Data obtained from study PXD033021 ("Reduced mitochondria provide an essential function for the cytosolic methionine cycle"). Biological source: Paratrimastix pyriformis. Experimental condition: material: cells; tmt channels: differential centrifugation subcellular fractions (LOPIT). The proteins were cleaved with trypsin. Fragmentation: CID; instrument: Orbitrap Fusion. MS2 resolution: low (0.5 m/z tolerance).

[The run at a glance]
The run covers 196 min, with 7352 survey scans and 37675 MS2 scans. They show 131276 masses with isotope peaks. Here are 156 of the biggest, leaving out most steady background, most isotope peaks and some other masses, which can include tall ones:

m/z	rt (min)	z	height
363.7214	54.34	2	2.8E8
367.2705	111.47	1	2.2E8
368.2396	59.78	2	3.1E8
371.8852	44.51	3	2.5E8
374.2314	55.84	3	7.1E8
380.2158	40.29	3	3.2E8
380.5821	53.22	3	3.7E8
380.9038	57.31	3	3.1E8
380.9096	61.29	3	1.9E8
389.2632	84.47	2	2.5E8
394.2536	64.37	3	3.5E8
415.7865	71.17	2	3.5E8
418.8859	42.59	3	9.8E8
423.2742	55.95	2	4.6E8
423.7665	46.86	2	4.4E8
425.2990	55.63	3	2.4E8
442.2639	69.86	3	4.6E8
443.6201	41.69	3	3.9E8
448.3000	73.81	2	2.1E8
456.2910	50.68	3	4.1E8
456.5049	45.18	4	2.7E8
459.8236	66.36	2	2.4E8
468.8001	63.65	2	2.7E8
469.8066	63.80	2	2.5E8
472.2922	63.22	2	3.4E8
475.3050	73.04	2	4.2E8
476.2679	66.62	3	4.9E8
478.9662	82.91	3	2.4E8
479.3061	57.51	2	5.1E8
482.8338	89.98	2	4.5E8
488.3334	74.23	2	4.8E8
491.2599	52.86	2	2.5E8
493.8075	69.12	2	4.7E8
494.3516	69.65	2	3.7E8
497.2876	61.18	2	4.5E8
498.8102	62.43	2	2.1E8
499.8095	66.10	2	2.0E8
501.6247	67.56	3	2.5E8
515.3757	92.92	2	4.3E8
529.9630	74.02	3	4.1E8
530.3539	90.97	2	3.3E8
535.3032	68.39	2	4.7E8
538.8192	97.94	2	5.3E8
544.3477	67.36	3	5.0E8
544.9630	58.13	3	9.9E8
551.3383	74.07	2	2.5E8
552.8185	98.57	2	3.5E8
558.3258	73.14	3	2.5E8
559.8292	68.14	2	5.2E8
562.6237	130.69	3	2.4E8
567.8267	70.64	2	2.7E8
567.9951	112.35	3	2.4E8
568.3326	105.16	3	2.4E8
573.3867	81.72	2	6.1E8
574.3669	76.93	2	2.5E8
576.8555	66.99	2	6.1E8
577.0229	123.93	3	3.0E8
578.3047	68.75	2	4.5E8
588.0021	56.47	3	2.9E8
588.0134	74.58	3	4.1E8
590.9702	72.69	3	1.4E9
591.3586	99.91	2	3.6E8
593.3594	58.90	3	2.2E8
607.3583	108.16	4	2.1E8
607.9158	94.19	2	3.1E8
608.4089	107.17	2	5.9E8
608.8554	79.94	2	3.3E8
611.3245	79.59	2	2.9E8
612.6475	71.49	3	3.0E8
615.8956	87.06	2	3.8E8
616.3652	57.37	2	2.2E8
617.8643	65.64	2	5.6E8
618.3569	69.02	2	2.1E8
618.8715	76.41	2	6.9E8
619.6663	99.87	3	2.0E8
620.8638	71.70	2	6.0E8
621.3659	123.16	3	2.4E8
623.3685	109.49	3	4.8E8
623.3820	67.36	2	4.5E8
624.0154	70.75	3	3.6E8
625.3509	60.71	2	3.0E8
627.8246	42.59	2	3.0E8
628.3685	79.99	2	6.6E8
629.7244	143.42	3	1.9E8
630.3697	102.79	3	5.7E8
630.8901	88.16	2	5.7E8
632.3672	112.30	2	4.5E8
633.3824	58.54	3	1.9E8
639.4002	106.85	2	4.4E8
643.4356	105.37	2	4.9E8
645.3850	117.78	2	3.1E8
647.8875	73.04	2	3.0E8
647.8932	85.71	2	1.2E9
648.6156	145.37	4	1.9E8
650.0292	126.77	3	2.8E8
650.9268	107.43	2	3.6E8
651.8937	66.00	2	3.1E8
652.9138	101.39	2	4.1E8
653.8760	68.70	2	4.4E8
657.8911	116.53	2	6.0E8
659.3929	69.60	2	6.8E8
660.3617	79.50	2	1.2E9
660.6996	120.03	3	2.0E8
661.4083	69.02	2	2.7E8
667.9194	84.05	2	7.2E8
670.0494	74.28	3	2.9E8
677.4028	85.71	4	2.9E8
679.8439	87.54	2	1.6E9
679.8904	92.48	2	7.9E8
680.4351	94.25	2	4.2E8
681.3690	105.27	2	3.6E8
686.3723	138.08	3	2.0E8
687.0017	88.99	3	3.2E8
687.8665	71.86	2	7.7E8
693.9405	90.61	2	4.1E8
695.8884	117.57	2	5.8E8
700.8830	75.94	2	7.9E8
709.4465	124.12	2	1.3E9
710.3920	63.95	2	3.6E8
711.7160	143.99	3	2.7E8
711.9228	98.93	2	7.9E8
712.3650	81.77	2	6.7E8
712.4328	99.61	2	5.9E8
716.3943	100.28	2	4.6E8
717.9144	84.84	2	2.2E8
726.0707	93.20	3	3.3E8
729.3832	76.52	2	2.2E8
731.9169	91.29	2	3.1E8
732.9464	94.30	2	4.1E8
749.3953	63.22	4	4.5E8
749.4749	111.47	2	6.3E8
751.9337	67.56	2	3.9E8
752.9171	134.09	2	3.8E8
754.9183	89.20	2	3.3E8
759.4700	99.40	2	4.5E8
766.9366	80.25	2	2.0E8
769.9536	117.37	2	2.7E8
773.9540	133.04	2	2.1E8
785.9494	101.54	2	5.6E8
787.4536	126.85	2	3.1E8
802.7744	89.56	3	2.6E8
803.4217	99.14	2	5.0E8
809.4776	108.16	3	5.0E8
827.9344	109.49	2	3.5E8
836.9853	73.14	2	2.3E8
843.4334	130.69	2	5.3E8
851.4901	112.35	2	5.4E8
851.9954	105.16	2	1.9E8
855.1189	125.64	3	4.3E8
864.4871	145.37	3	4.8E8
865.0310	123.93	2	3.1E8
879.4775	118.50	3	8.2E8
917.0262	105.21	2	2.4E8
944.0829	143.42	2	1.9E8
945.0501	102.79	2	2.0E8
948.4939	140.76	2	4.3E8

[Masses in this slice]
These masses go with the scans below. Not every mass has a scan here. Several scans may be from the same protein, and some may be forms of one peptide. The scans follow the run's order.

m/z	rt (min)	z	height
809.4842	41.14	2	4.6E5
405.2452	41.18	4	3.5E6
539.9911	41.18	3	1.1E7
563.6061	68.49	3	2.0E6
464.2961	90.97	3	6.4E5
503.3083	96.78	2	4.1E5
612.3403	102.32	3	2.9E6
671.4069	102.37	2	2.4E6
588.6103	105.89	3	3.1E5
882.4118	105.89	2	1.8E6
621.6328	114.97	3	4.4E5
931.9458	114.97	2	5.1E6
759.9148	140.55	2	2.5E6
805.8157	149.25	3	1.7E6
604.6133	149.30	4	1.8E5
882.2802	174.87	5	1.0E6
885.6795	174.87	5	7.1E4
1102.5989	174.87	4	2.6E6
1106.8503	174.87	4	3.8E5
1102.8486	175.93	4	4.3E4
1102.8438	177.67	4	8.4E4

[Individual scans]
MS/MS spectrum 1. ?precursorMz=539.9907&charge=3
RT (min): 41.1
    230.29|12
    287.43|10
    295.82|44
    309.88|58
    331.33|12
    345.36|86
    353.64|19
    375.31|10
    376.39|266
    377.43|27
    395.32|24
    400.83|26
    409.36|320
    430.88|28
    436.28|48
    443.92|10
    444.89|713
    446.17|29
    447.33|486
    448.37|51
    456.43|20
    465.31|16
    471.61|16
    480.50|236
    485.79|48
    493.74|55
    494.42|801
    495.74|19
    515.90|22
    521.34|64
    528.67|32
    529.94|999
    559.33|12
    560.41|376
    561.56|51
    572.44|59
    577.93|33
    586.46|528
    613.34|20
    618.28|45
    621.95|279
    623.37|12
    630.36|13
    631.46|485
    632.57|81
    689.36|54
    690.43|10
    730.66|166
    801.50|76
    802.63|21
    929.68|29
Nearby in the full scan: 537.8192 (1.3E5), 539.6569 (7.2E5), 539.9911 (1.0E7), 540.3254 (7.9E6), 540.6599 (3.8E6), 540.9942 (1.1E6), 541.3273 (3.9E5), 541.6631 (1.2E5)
Likeliest peptide: (tmt)-HNHAQAVALAK(tmt) (99%)
Explained peaks: 529.94 b8²⁺, 494.42 b7²⁺, 444.89 b6²⁺, 586.46 b9²⁺, 447.33 y2, 631.46 y4, 560.41 y3, 409.36 b5²⁺, 621.95 b10²⁺, 376.39 y1, 730.66 y5, 345.36 b4²⁺, 632.57 y4 13C, 801.50 y6, 309.88 b3²⁺, 689.36 b4, 448.37 y2 13C, 561.56 y3 13C, 618.28 b3, 929.68 y7, 377.43 y1 13C, 802.63 y6 13C, 690.43 b4 13C

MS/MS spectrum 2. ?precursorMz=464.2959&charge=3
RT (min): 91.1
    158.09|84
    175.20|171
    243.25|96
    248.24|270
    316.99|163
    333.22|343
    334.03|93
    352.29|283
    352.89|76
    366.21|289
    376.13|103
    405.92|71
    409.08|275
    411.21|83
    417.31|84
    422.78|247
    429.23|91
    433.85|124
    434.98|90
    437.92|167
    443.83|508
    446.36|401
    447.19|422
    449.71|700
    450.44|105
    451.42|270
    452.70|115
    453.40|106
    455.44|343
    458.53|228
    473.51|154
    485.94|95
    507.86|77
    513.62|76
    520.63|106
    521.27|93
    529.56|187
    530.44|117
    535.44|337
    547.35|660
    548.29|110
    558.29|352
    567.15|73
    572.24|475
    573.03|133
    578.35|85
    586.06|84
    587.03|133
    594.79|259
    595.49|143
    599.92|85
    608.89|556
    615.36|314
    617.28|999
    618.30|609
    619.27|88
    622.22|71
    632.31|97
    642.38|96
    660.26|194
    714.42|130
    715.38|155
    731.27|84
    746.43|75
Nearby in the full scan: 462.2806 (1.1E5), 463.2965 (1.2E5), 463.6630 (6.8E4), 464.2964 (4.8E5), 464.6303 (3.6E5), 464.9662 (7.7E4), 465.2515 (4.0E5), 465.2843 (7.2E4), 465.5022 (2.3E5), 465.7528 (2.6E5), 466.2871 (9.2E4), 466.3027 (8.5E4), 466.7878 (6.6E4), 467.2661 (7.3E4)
Likeliest peptide: (tmt)-RVFVLTLGTR (99%)
Explained peaks: 547.35 y5, 608.89 b9²⁺, 446.36 y4, 558.29 b8²⁺, 333.22 y3, 422.78 b5²⁺, 458.53 parent-H2O³⁺, 175.20 y1, 316.99 b3²⁺, 473.51 b6²⁺, 548.29 y5 13C, 632.31 b3, 243.25 b2²⁺, 429.23 y4-NH3

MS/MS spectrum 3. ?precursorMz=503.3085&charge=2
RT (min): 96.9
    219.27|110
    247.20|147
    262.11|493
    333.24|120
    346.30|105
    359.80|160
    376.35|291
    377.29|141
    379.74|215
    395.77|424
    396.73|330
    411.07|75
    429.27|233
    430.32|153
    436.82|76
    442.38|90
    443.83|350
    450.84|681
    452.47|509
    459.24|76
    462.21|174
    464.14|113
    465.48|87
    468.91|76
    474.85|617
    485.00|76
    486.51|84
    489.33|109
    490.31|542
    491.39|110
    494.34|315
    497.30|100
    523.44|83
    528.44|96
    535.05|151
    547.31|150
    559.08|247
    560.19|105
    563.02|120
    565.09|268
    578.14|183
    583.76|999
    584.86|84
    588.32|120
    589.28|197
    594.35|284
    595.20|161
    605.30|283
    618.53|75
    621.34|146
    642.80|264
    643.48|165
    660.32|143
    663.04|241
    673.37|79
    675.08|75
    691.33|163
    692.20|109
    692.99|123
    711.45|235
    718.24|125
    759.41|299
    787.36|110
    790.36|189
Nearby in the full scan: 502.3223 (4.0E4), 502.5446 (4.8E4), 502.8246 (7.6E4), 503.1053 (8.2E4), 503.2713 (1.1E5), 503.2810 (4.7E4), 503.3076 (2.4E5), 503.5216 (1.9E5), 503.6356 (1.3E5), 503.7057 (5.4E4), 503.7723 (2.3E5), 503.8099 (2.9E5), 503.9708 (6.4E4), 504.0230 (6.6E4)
Compared with scan 2, this peptide measures about 385.26 Da lighter. Shared peaks include that scan's y3 and y5. Moved by the same mass: that scan's b3 to 247.20 (b2 here).
Likeliest peptide: VFVLTLGTR (65%); or anything else (35%)
Explained peaks: 494.34 parent-H2O²⁺, 759.41 y7, 547.31 y5, 247.20 b2, 660.32 y6, 333.24 y3, 219.27 a2, 346.30 b3, 673.37 b6, 459.24 b4

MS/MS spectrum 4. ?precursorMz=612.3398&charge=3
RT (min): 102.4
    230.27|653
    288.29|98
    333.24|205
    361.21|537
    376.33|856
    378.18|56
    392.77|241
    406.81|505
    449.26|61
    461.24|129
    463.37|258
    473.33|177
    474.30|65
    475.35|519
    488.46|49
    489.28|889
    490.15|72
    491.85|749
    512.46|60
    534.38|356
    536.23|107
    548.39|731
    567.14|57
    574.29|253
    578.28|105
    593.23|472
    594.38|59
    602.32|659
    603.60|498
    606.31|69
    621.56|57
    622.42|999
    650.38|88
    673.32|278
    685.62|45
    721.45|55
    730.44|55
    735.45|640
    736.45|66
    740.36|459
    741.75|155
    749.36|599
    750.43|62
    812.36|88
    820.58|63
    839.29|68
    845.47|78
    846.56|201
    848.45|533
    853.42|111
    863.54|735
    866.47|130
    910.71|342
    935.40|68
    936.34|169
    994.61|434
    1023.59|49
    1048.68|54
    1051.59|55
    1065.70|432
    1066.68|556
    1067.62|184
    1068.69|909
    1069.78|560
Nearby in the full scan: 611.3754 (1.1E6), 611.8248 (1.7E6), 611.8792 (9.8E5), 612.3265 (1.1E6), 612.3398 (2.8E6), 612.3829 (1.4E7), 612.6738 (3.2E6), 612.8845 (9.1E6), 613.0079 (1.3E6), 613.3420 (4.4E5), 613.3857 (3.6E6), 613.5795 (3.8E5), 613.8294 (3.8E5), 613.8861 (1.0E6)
Likeliest peptide: (tmt)-SFGGPHLGLFGC(cam)K(tmt) (99%)
Explained peaks: 376.33 y1, 491.85 b8²⁺, 548.39 b9²⁺, 406.81 b6²⁺, 593.23 y3, 740.36 y4, 910.71 y6, 463.37 b7²⁺, 853.42 y5, 536.23 y2, 578.28 b4, 650.38 b11²⁺, 812.36 b6, 512.46 y7²⁺, 594.38 y3 13C, 730.44 b12²⁺, 721.45 b12-H2O²⁺, 1023.59 y7

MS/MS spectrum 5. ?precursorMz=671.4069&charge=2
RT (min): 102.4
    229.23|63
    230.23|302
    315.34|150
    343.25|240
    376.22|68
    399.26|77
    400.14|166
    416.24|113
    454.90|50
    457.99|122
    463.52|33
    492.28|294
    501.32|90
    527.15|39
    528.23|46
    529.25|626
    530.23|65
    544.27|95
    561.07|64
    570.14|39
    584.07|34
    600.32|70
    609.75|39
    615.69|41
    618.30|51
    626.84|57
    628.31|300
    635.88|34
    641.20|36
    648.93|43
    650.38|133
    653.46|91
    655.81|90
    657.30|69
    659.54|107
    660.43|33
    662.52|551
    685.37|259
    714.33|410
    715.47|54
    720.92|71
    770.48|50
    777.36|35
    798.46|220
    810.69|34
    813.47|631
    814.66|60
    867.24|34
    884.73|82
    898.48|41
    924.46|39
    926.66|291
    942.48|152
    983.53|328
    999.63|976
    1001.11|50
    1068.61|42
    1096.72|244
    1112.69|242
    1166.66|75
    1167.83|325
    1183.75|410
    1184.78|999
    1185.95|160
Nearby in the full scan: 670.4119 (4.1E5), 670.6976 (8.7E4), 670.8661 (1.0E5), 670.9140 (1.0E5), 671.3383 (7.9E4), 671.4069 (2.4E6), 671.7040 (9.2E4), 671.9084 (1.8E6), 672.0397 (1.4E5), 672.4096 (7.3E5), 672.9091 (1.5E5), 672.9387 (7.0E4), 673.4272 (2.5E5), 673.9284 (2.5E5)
Likeliest peptide: (tmt)-LGEVGLQGLAR (99%)
Explained peaks: 999.63 y10, 813.47 y8, 529.25 b3, 662.52 parent-H2O²⁺, 714.33 y7, 983.53 b8, 1167.83 b10, 628.31 b4, 926.66 b7, 685.37 b5, 1096.72 b9, 343.25 b1, 798.46 b6, 400.14 b2, 942.48 y9, 315.34 a1, 416.24 y4, 544.27 y5, 501.32 a3, 399.26 y4-NH3, 600.32 a4, 530.23 b3 13C, 814.66 y8 13C, 715.47 y7 13C, 770.48 a6, 1068.61 a9, 898.48 a7, 924.46 y9-H2O

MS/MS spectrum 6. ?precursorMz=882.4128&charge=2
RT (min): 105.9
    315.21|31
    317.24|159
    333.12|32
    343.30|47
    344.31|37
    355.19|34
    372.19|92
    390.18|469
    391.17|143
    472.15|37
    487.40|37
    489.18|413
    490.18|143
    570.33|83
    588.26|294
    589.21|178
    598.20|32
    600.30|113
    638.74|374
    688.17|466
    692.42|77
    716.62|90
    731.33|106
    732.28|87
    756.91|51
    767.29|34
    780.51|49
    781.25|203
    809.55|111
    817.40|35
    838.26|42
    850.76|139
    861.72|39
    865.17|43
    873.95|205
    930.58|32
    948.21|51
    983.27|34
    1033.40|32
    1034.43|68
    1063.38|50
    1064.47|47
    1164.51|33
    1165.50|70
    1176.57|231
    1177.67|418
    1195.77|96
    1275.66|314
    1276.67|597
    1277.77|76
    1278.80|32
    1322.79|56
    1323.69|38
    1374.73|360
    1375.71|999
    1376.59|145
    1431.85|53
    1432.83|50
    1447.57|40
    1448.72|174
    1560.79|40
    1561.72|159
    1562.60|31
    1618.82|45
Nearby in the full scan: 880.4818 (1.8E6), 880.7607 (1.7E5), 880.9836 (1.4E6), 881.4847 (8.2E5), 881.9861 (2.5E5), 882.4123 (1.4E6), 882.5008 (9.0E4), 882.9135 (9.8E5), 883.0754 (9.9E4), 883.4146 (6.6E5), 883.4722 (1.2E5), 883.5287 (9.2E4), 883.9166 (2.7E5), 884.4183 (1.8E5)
Likeliest peptide: (tmt)-SPGEMGC(cam)DIVVGEGQ (99%)
Explained peaks: 390.18 y4, 489.18 y5, 1374.73 b11, 1275.66 b10, 588.26 y6, 1176.57 b9, 317.24 b1, 490.18 y5 13C, 391.17 y4 13C, 600.30 b4, 731.33 b5, 372.19 y4-H2O, 570.33 y6-H2O, 1063.38 b8, 1560.79 b13, 1447.57 y14, 472.15 y5-NH3, 1164.51 y11, 1033.40 y10, 333.12 y3, 315.21 y3-H2O

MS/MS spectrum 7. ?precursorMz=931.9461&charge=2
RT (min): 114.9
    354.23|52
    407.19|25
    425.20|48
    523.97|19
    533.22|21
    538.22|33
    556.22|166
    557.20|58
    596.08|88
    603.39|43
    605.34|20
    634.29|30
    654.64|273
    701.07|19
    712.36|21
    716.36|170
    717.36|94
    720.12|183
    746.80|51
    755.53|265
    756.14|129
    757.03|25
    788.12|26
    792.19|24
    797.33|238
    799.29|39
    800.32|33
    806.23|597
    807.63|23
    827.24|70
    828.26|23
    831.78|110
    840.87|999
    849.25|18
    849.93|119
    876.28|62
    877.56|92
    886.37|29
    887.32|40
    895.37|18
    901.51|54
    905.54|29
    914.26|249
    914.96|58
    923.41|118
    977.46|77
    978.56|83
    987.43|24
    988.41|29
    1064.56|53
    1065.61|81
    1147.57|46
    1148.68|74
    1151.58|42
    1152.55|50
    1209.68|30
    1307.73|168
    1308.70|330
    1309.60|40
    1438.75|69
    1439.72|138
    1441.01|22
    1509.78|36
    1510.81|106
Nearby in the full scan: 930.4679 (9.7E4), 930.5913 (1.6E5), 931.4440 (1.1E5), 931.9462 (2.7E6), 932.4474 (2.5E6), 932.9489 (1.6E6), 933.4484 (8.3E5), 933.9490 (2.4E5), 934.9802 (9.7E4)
Likeliest peptide: (tmt)-ATSNIC(cam)TSSGVMATSF (99%)
Explained peaks: 716.36 b5, 1307.73 b11, 556.22 y5, 717.36 b5 13C, 977.46 b7, 1438.75 b12, 876.28 b6, 557.20 y5 13C, 1064.56 b8, 354.23 y3, 425.20 y4, 1147.57 y11, 603.39 b4, 1151.58 b9, 799.29 y8, 1509.78 b13, 538.22 y5-H2O, 886.37 y9, 407.19 y4-H2O, 987.43 y10, 712.36 y7

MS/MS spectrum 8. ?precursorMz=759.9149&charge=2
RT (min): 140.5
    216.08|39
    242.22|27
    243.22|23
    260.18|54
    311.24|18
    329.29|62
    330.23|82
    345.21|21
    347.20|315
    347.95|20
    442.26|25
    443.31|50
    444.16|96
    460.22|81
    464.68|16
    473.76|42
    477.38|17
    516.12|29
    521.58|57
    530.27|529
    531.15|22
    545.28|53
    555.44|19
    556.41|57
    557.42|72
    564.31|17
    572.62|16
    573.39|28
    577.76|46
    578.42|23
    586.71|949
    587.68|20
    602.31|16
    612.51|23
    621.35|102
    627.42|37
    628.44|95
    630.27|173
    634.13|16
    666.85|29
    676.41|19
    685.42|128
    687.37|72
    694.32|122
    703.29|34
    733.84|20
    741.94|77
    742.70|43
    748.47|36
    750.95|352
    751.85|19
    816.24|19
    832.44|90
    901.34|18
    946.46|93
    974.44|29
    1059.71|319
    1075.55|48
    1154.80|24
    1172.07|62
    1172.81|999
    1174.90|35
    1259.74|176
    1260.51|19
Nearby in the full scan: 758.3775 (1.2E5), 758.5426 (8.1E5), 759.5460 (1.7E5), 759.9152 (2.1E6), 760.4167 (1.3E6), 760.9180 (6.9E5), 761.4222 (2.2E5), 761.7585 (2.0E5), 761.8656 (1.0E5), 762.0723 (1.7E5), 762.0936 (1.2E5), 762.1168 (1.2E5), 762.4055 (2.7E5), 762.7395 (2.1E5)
Likeliest peptide: (tmt)-DVTGTENLISQL (99%)
Explained peaks: 1172.81 b9, 750.95 parent-H2O²⁺, 1059.71 b8, 347.20 y3, 1259.74 b10, 685.42 b5-H2O, 444.16 b2, 946.46 b7, 832.44 b6, 330.23 y3-NH3, 460.22 y4, 687.37 y6, 329.29 y3-H2O, 556.41 y5-NH3, 260.18 y2, 545.28 b3, 443.31 y4-NH3, 1075.55 y10, 703.29 b5, 974.44 y9, 573.39 y5, 242.22 y2-H2O, 442.26 y4-H2O, 1154.80 b9-H2O, 345.21 b1

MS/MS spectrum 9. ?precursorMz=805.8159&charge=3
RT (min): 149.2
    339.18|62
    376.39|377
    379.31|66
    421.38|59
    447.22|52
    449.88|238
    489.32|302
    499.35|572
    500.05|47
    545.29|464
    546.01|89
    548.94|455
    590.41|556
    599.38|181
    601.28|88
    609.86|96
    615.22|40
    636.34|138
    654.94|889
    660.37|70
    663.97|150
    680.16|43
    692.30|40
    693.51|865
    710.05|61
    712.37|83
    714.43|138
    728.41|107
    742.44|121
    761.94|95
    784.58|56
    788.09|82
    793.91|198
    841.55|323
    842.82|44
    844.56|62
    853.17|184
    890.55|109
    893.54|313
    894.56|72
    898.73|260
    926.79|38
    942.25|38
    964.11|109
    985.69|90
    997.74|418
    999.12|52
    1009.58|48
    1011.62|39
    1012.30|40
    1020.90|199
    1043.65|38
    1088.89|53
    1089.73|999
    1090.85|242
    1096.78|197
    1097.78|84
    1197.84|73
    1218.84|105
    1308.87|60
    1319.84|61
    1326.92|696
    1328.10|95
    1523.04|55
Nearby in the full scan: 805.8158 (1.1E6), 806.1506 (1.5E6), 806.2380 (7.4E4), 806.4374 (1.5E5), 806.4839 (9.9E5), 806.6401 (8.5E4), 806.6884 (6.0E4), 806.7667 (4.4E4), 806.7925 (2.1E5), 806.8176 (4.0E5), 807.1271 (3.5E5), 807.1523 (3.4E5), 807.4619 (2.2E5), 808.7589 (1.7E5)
Likeliest peptide: (tmt)-NGTLLIGVVTEPVSLGM(ox)IK(tmt) (99%)
Explained peaks: 1089.73 y8, 654.94 b11-H2O²⁺, 693.51 y4, 1326.92 b11, 590.41 b10-H2O²⁺, 545.29 y8²⁺, 548.94 b9²⁺, 997.74 b8, 376.39 y1, 841.55 b6, 893.54 y6, 489.32 y2, 898.73 b7, 1090.85 y8 13C, 449.88 b7²⁺, 1020.90 b18²⁺, 1096.78 b9, 853.17 b15-H2O²⁺, 599.38 b10²⁺, 663.97 b11²⁺, 636.34 y3, 890.55 b16²⁺, 964.11 b17²⁺, 728.41 b5, 1218.84 y9, 609.86 y9²⁺, 1328.10 b11 13C, 761.94 b13²⁺, 1097.78 b9 13C, 712.37 b12²⁺, 788.09 y13²⁺, 1197.84 b10, 894.56 y6 13C, 660.37 y10²⁺, 844.56 y14²⁺, 1319.84 y10, 710.05 y11²⁺, 1308.87 b11-H2O, 1523.04 b13, 1011.62 b18-H2O²⁺

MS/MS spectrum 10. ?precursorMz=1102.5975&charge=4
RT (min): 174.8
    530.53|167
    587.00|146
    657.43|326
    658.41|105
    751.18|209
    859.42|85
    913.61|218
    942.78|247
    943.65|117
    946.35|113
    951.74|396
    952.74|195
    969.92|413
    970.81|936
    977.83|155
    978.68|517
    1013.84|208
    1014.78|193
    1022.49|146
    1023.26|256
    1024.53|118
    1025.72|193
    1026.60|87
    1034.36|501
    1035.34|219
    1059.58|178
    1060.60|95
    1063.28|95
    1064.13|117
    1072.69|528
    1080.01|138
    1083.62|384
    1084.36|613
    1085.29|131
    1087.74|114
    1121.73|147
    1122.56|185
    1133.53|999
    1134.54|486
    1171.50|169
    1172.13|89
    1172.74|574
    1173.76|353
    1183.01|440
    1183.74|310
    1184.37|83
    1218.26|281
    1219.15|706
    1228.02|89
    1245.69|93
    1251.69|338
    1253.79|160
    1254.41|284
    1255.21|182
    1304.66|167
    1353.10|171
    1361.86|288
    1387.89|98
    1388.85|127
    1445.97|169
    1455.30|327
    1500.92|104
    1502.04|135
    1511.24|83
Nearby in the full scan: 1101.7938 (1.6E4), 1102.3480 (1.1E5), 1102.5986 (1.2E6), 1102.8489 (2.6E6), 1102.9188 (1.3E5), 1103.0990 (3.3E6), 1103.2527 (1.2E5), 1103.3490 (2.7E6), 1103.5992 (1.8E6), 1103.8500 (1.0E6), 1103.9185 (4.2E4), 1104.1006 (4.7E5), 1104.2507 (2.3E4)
Against scan 8, the neutral mass is about 2888.55 Da heavier. The peaks in common include scan 8's b7, b8 and b9.
Likeliest peptide: (tmt)-DVTGTENLISQLDANTAAVVVQNPTVFGHVIDMAPLAK(tmt) (90%)
Explained peaks: 1133.53 y19²⁺, 1172.74 b9, 1034.36 y17²⁺, 1183.01 y20²⁺, 969.92 y26³⁺ or y16²⁺, 1083.62 y18²⁺, 1173.76 b9 13C, 657.43 y4, 1218.26 y21²⁺, 1059.58 b8, 1171.50 b21²⁺, 1304.66 y23²⁺, 1253.79 y22²⁺, 1121.73 b20²⁺, 1087.74 y8, 946.35 b7, 658.41 y4 13C, 1500.92 b12, 1387.89 b11 or y25-H2O²⁺, 1060.60 b8 13C, 1063.28 b19-H2O²⁺, 859.42 y6, 1511.24 y27²⁺

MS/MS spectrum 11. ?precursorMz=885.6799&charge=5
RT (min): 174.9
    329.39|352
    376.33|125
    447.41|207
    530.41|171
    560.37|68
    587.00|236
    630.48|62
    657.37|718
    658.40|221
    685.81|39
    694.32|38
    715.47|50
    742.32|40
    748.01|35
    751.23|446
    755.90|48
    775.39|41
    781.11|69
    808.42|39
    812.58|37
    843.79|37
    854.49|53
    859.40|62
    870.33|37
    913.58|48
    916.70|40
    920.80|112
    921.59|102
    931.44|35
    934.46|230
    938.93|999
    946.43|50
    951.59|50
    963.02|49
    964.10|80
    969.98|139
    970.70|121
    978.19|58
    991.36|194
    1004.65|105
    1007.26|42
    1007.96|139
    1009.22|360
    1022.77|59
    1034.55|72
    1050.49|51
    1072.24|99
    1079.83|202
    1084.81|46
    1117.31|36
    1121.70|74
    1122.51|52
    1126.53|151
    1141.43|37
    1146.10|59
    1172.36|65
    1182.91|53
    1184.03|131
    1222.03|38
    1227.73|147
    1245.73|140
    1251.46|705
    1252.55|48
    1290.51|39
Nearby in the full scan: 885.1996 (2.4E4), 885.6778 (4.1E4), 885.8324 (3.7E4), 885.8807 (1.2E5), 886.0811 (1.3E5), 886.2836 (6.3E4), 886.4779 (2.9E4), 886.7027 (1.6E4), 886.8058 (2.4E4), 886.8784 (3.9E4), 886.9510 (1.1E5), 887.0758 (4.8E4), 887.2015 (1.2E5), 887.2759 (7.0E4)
Likeliest peptide: (tmt)-DVTGTENLISQLDANTAAVVVQNPTVFGHVIDM(ox)APLAK(tmt) via the M+1 peak (85%); or anything else (15%)
Explained peaks: 657.37 y4, 751.23 b12²⁺, 329.39 y4²⁺, 587.00 b9²⁺, 658.40 y4 13C, 447.41 y2, 530.41 b8²⁺, 376.33 y1, 1072.24 b19²⁺, 1121.70 b20²⁺, 560.37 y3, 946.43 b7, 1141.43 y19²⁺

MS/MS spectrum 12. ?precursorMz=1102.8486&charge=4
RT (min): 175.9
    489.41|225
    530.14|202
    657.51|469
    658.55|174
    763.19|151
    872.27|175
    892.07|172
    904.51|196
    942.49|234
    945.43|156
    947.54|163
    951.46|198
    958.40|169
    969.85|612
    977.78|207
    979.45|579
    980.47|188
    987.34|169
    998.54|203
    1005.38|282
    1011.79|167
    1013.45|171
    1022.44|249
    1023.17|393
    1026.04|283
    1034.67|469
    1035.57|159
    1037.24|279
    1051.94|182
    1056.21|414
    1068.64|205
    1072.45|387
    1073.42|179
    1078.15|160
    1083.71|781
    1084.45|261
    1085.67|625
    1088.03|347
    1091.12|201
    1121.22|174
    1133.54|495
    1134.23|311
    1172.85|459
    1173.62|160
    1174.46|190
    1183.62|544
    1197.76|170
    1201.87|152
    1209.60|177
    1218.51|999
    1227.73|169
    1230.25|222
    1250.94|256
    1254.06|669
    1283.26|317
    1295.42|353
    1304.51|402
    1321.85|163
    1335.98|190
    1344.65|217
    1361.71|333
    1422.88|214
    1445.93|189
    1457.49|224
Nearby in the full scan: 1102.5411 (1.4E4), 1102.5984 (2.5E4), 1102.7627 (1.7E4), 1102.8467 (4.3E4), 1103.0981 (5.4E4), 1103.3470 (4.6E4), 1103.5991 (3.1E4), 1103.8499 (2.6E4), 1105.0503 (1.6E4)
Likeliest peptide: (tmt)-DVTGTENLISQLDANTAAVVVQNPTVFGHVIDMAPLAK(tmt) via the M+1 peak (80%); or anything else (20%)
Explained peaks: 1218.51 y21²⁺, 1083.71 y18²⁺, 1254.06 y22²⁺, 1133.54 y19²⁺, 657.51 y4, 1172.85 b9, 1304.51 y23²⁺, 1072.45 b19²⁺, 1088.03 y8, 1361.71 y24²⁺, 658.55 y4 13C

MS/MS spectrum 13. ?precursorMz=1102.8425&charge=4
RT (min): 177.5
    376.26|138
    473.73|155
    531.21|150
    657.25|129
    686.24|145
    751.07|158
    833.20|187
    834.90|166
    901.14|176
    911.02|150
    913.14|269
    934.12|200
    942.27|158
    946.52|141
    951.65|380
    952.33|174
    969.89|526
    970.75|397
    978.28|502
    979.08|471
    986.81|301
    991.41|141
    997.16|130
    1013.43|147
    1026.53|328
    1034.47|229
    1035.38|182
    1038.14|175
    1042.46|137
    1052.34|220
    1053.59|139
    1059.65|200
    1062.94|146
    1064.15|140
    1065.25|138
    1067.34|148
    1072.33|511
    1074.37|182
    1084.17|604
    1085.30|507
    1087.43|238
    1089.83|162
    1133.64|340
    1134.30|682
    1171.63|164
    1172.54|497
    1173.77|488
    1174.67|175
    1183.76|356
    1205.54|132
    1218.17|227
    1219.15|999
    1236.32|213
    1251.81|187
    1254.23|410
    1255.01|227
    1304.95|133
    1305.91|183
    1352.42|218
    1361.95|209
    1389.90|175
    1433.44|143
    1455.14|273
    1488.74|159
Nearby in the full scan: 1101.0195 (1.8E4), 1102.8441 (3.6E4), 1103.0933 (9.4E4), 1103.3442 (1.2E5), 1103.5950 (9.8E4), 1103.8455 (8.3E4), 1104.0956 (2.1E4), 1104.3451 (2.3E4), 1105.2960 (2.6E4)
Relative to scan 10, this peptide measures about 0.98 Da heavier. Recurring here: that scan's b7, b8, b9, y4, y8, y19²⁺, y22²⁺ and y23²⁺.
Likeliest peptide: (tmt)-DVTGTENLISQLDANTAAVVVQN(deam)PTVFGHVIDMAPLAK(tmt) (50%); or (tmt)-DVTGTENLISQLDANTAAVVVQ(deam)NPTVFGHVIDMAPLAK(tmt) (35%); or anything else (15%)
Localization is not certain.
Explained peaks (top candidate): 1219.15 y21²⁺, 1084.17 y18²⁺, 1072.33 b19²⁺, 1172.54 b9, 1254.23 y22²⁺, 951.65 b16²⁺, 1133.64 y19²⁺, 1455.14 y26²⁺, 913.14 y15²⁺, 1087.43 y8, 1236.32 y33³⁺, 1361.95 y24²⁺, 1059.65 b8, 946.52 b7, 376.26 y1, 1042.46 b8-NH3, 1304.95 y23²⁺, 657.25 y4

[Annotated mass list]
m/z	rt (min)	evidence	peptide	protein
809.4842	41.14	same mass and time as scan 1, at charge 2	(tmt)-HNHAQAVALAK(tmt)	glycine dehydrogenase (aminomethyl-transferring) (B0F465)
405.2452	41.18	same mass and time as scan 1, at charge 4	(tmt)-HNHAQAVALAK(tmt)	glycine dehydrogenase (aminomethyl-transferring) (B0F465)
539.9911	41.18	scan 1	(tmt)-HNHAQAVALAK(tmt)	glycine dehydrogenase (aminomethyl-transferring) (B0F465)
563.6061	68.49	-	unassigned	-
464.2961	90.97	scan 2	(tmt)-RVFVLTLGTR	glycine dehydrogenase (aminomethyl-transferring) (B0F465)
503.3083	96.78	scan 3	VFVLTLGTR (uncertain)	glycine dehydrogenase (aminomethyl-transferring) (B0F465), if the peptide is right
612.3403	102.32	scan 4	(tmt)-SFGGPHLGLFGC(cam)K(tmt)	glycine dehydrogenase (aminomethyl-transferring) (B0F465)
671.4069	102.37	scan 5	(tmt)-LGEVGLQGLAR	glycine dehydrogenase (aminomethyl-transferring) (B0F465)
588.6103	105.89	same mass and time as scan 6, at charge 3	(tmt)-SPGEMGC(cam)DIVVGEGQ	glycine dehydrogenase (aminomethyl-transferring) (B0F465)
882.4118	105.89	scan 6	(tmt)-SPGEMGC(cam)DIVVGEGQ	glycine dehydrogenase (aminomethyl-transferring) (B0F465)
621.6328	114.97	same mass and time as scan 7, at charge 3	(tmt)-ATSNIC(cam)TSSGVMATSF	glycine dehydrogenase (aminomethyl-transferring) (B0F465)
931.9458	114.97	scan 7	(tmt)-ATSNIC(cam)TSSGVMATSF	glycine dehydrogenase (aminomethyl-transferring) (B0F465)
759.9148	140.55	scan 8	(tmt)-DVTGTENLISQL	glycine dehydrogenase (aminomethyl-transferring) (B0F465)
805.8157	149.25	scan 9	(tmt)-NGTLLIGVVTEPVSLGM(ox)IK(tmt)	glycine dehydrogenase (aminomethyl-transferring) (B0F465)
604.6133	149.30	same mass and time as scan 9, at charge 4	(tmt)-NGTLLIGVVTEPVSLGM(ox)IK(tmt)	glycine dehydrogenase (aminomethyl-transferring) (B0F465)
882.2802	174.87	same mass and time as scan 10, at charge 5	(tmt)-DVTGTENLISQLDANTAAVVVQNPTVFGHVIDMAPLAK(tmt)	glycine dehydrogenase (aminomethyl-transferring) (B0F465)
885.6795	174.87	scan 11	(tmt)-DVTGTENLISQLDANTAAVVVQNPTVFGHVIDM(ox)APLAK(tmt) via the M+1 peak	glycine dehydrogenase (aminomethyl-transferring) (B0F465)
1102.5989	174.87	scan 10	(tmt)-DVTGTENLISQLDANTAAVVVQNPTVFGHVIDMAPLAK(tmt)	glycine dehydrogenase (aminomethyl-transferring) (B0F465)
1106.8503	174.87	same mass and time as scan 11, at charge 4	(tmt)-DVTGTENLISQLDANTAAVVVQNPTVFGHVIDM(ox)APLAK(tmt) via the M+1 peak	glycine dehydrogenase (aminomethyl-transferring) (B0F465)
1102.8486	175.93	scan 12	(tmt)-DVTGTENLISQLDANTAAVVVQNPTVFGHVIDMAPLAK(tmt) via the M+1 peak (uncertain)	glycine dehydrogenase (aminomethyl-transferring) (B0F465), if the peptide is right
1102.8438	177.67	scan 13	(tmt)-DVTGTENLISQLDANTAAVVVQN(deam)PTVFGHVIDMAPLAK(tmt) (site uncertain)	glycine dehydrogenase (aminomethyl-transferring) (B0F465)

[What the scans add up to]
- Scans 1, 2, 4, 5, 6, 7, 8, 9, 10, 11 and 13: 9 peptides of glycine dehydrogenase (aminomethyl-transferring) (B0F465). These scans cover residues 202-239, 244-277, 284-296, 318-327, 336-351 and 358-379 of its 462 residues. Scans 3 and 12 may belong here too.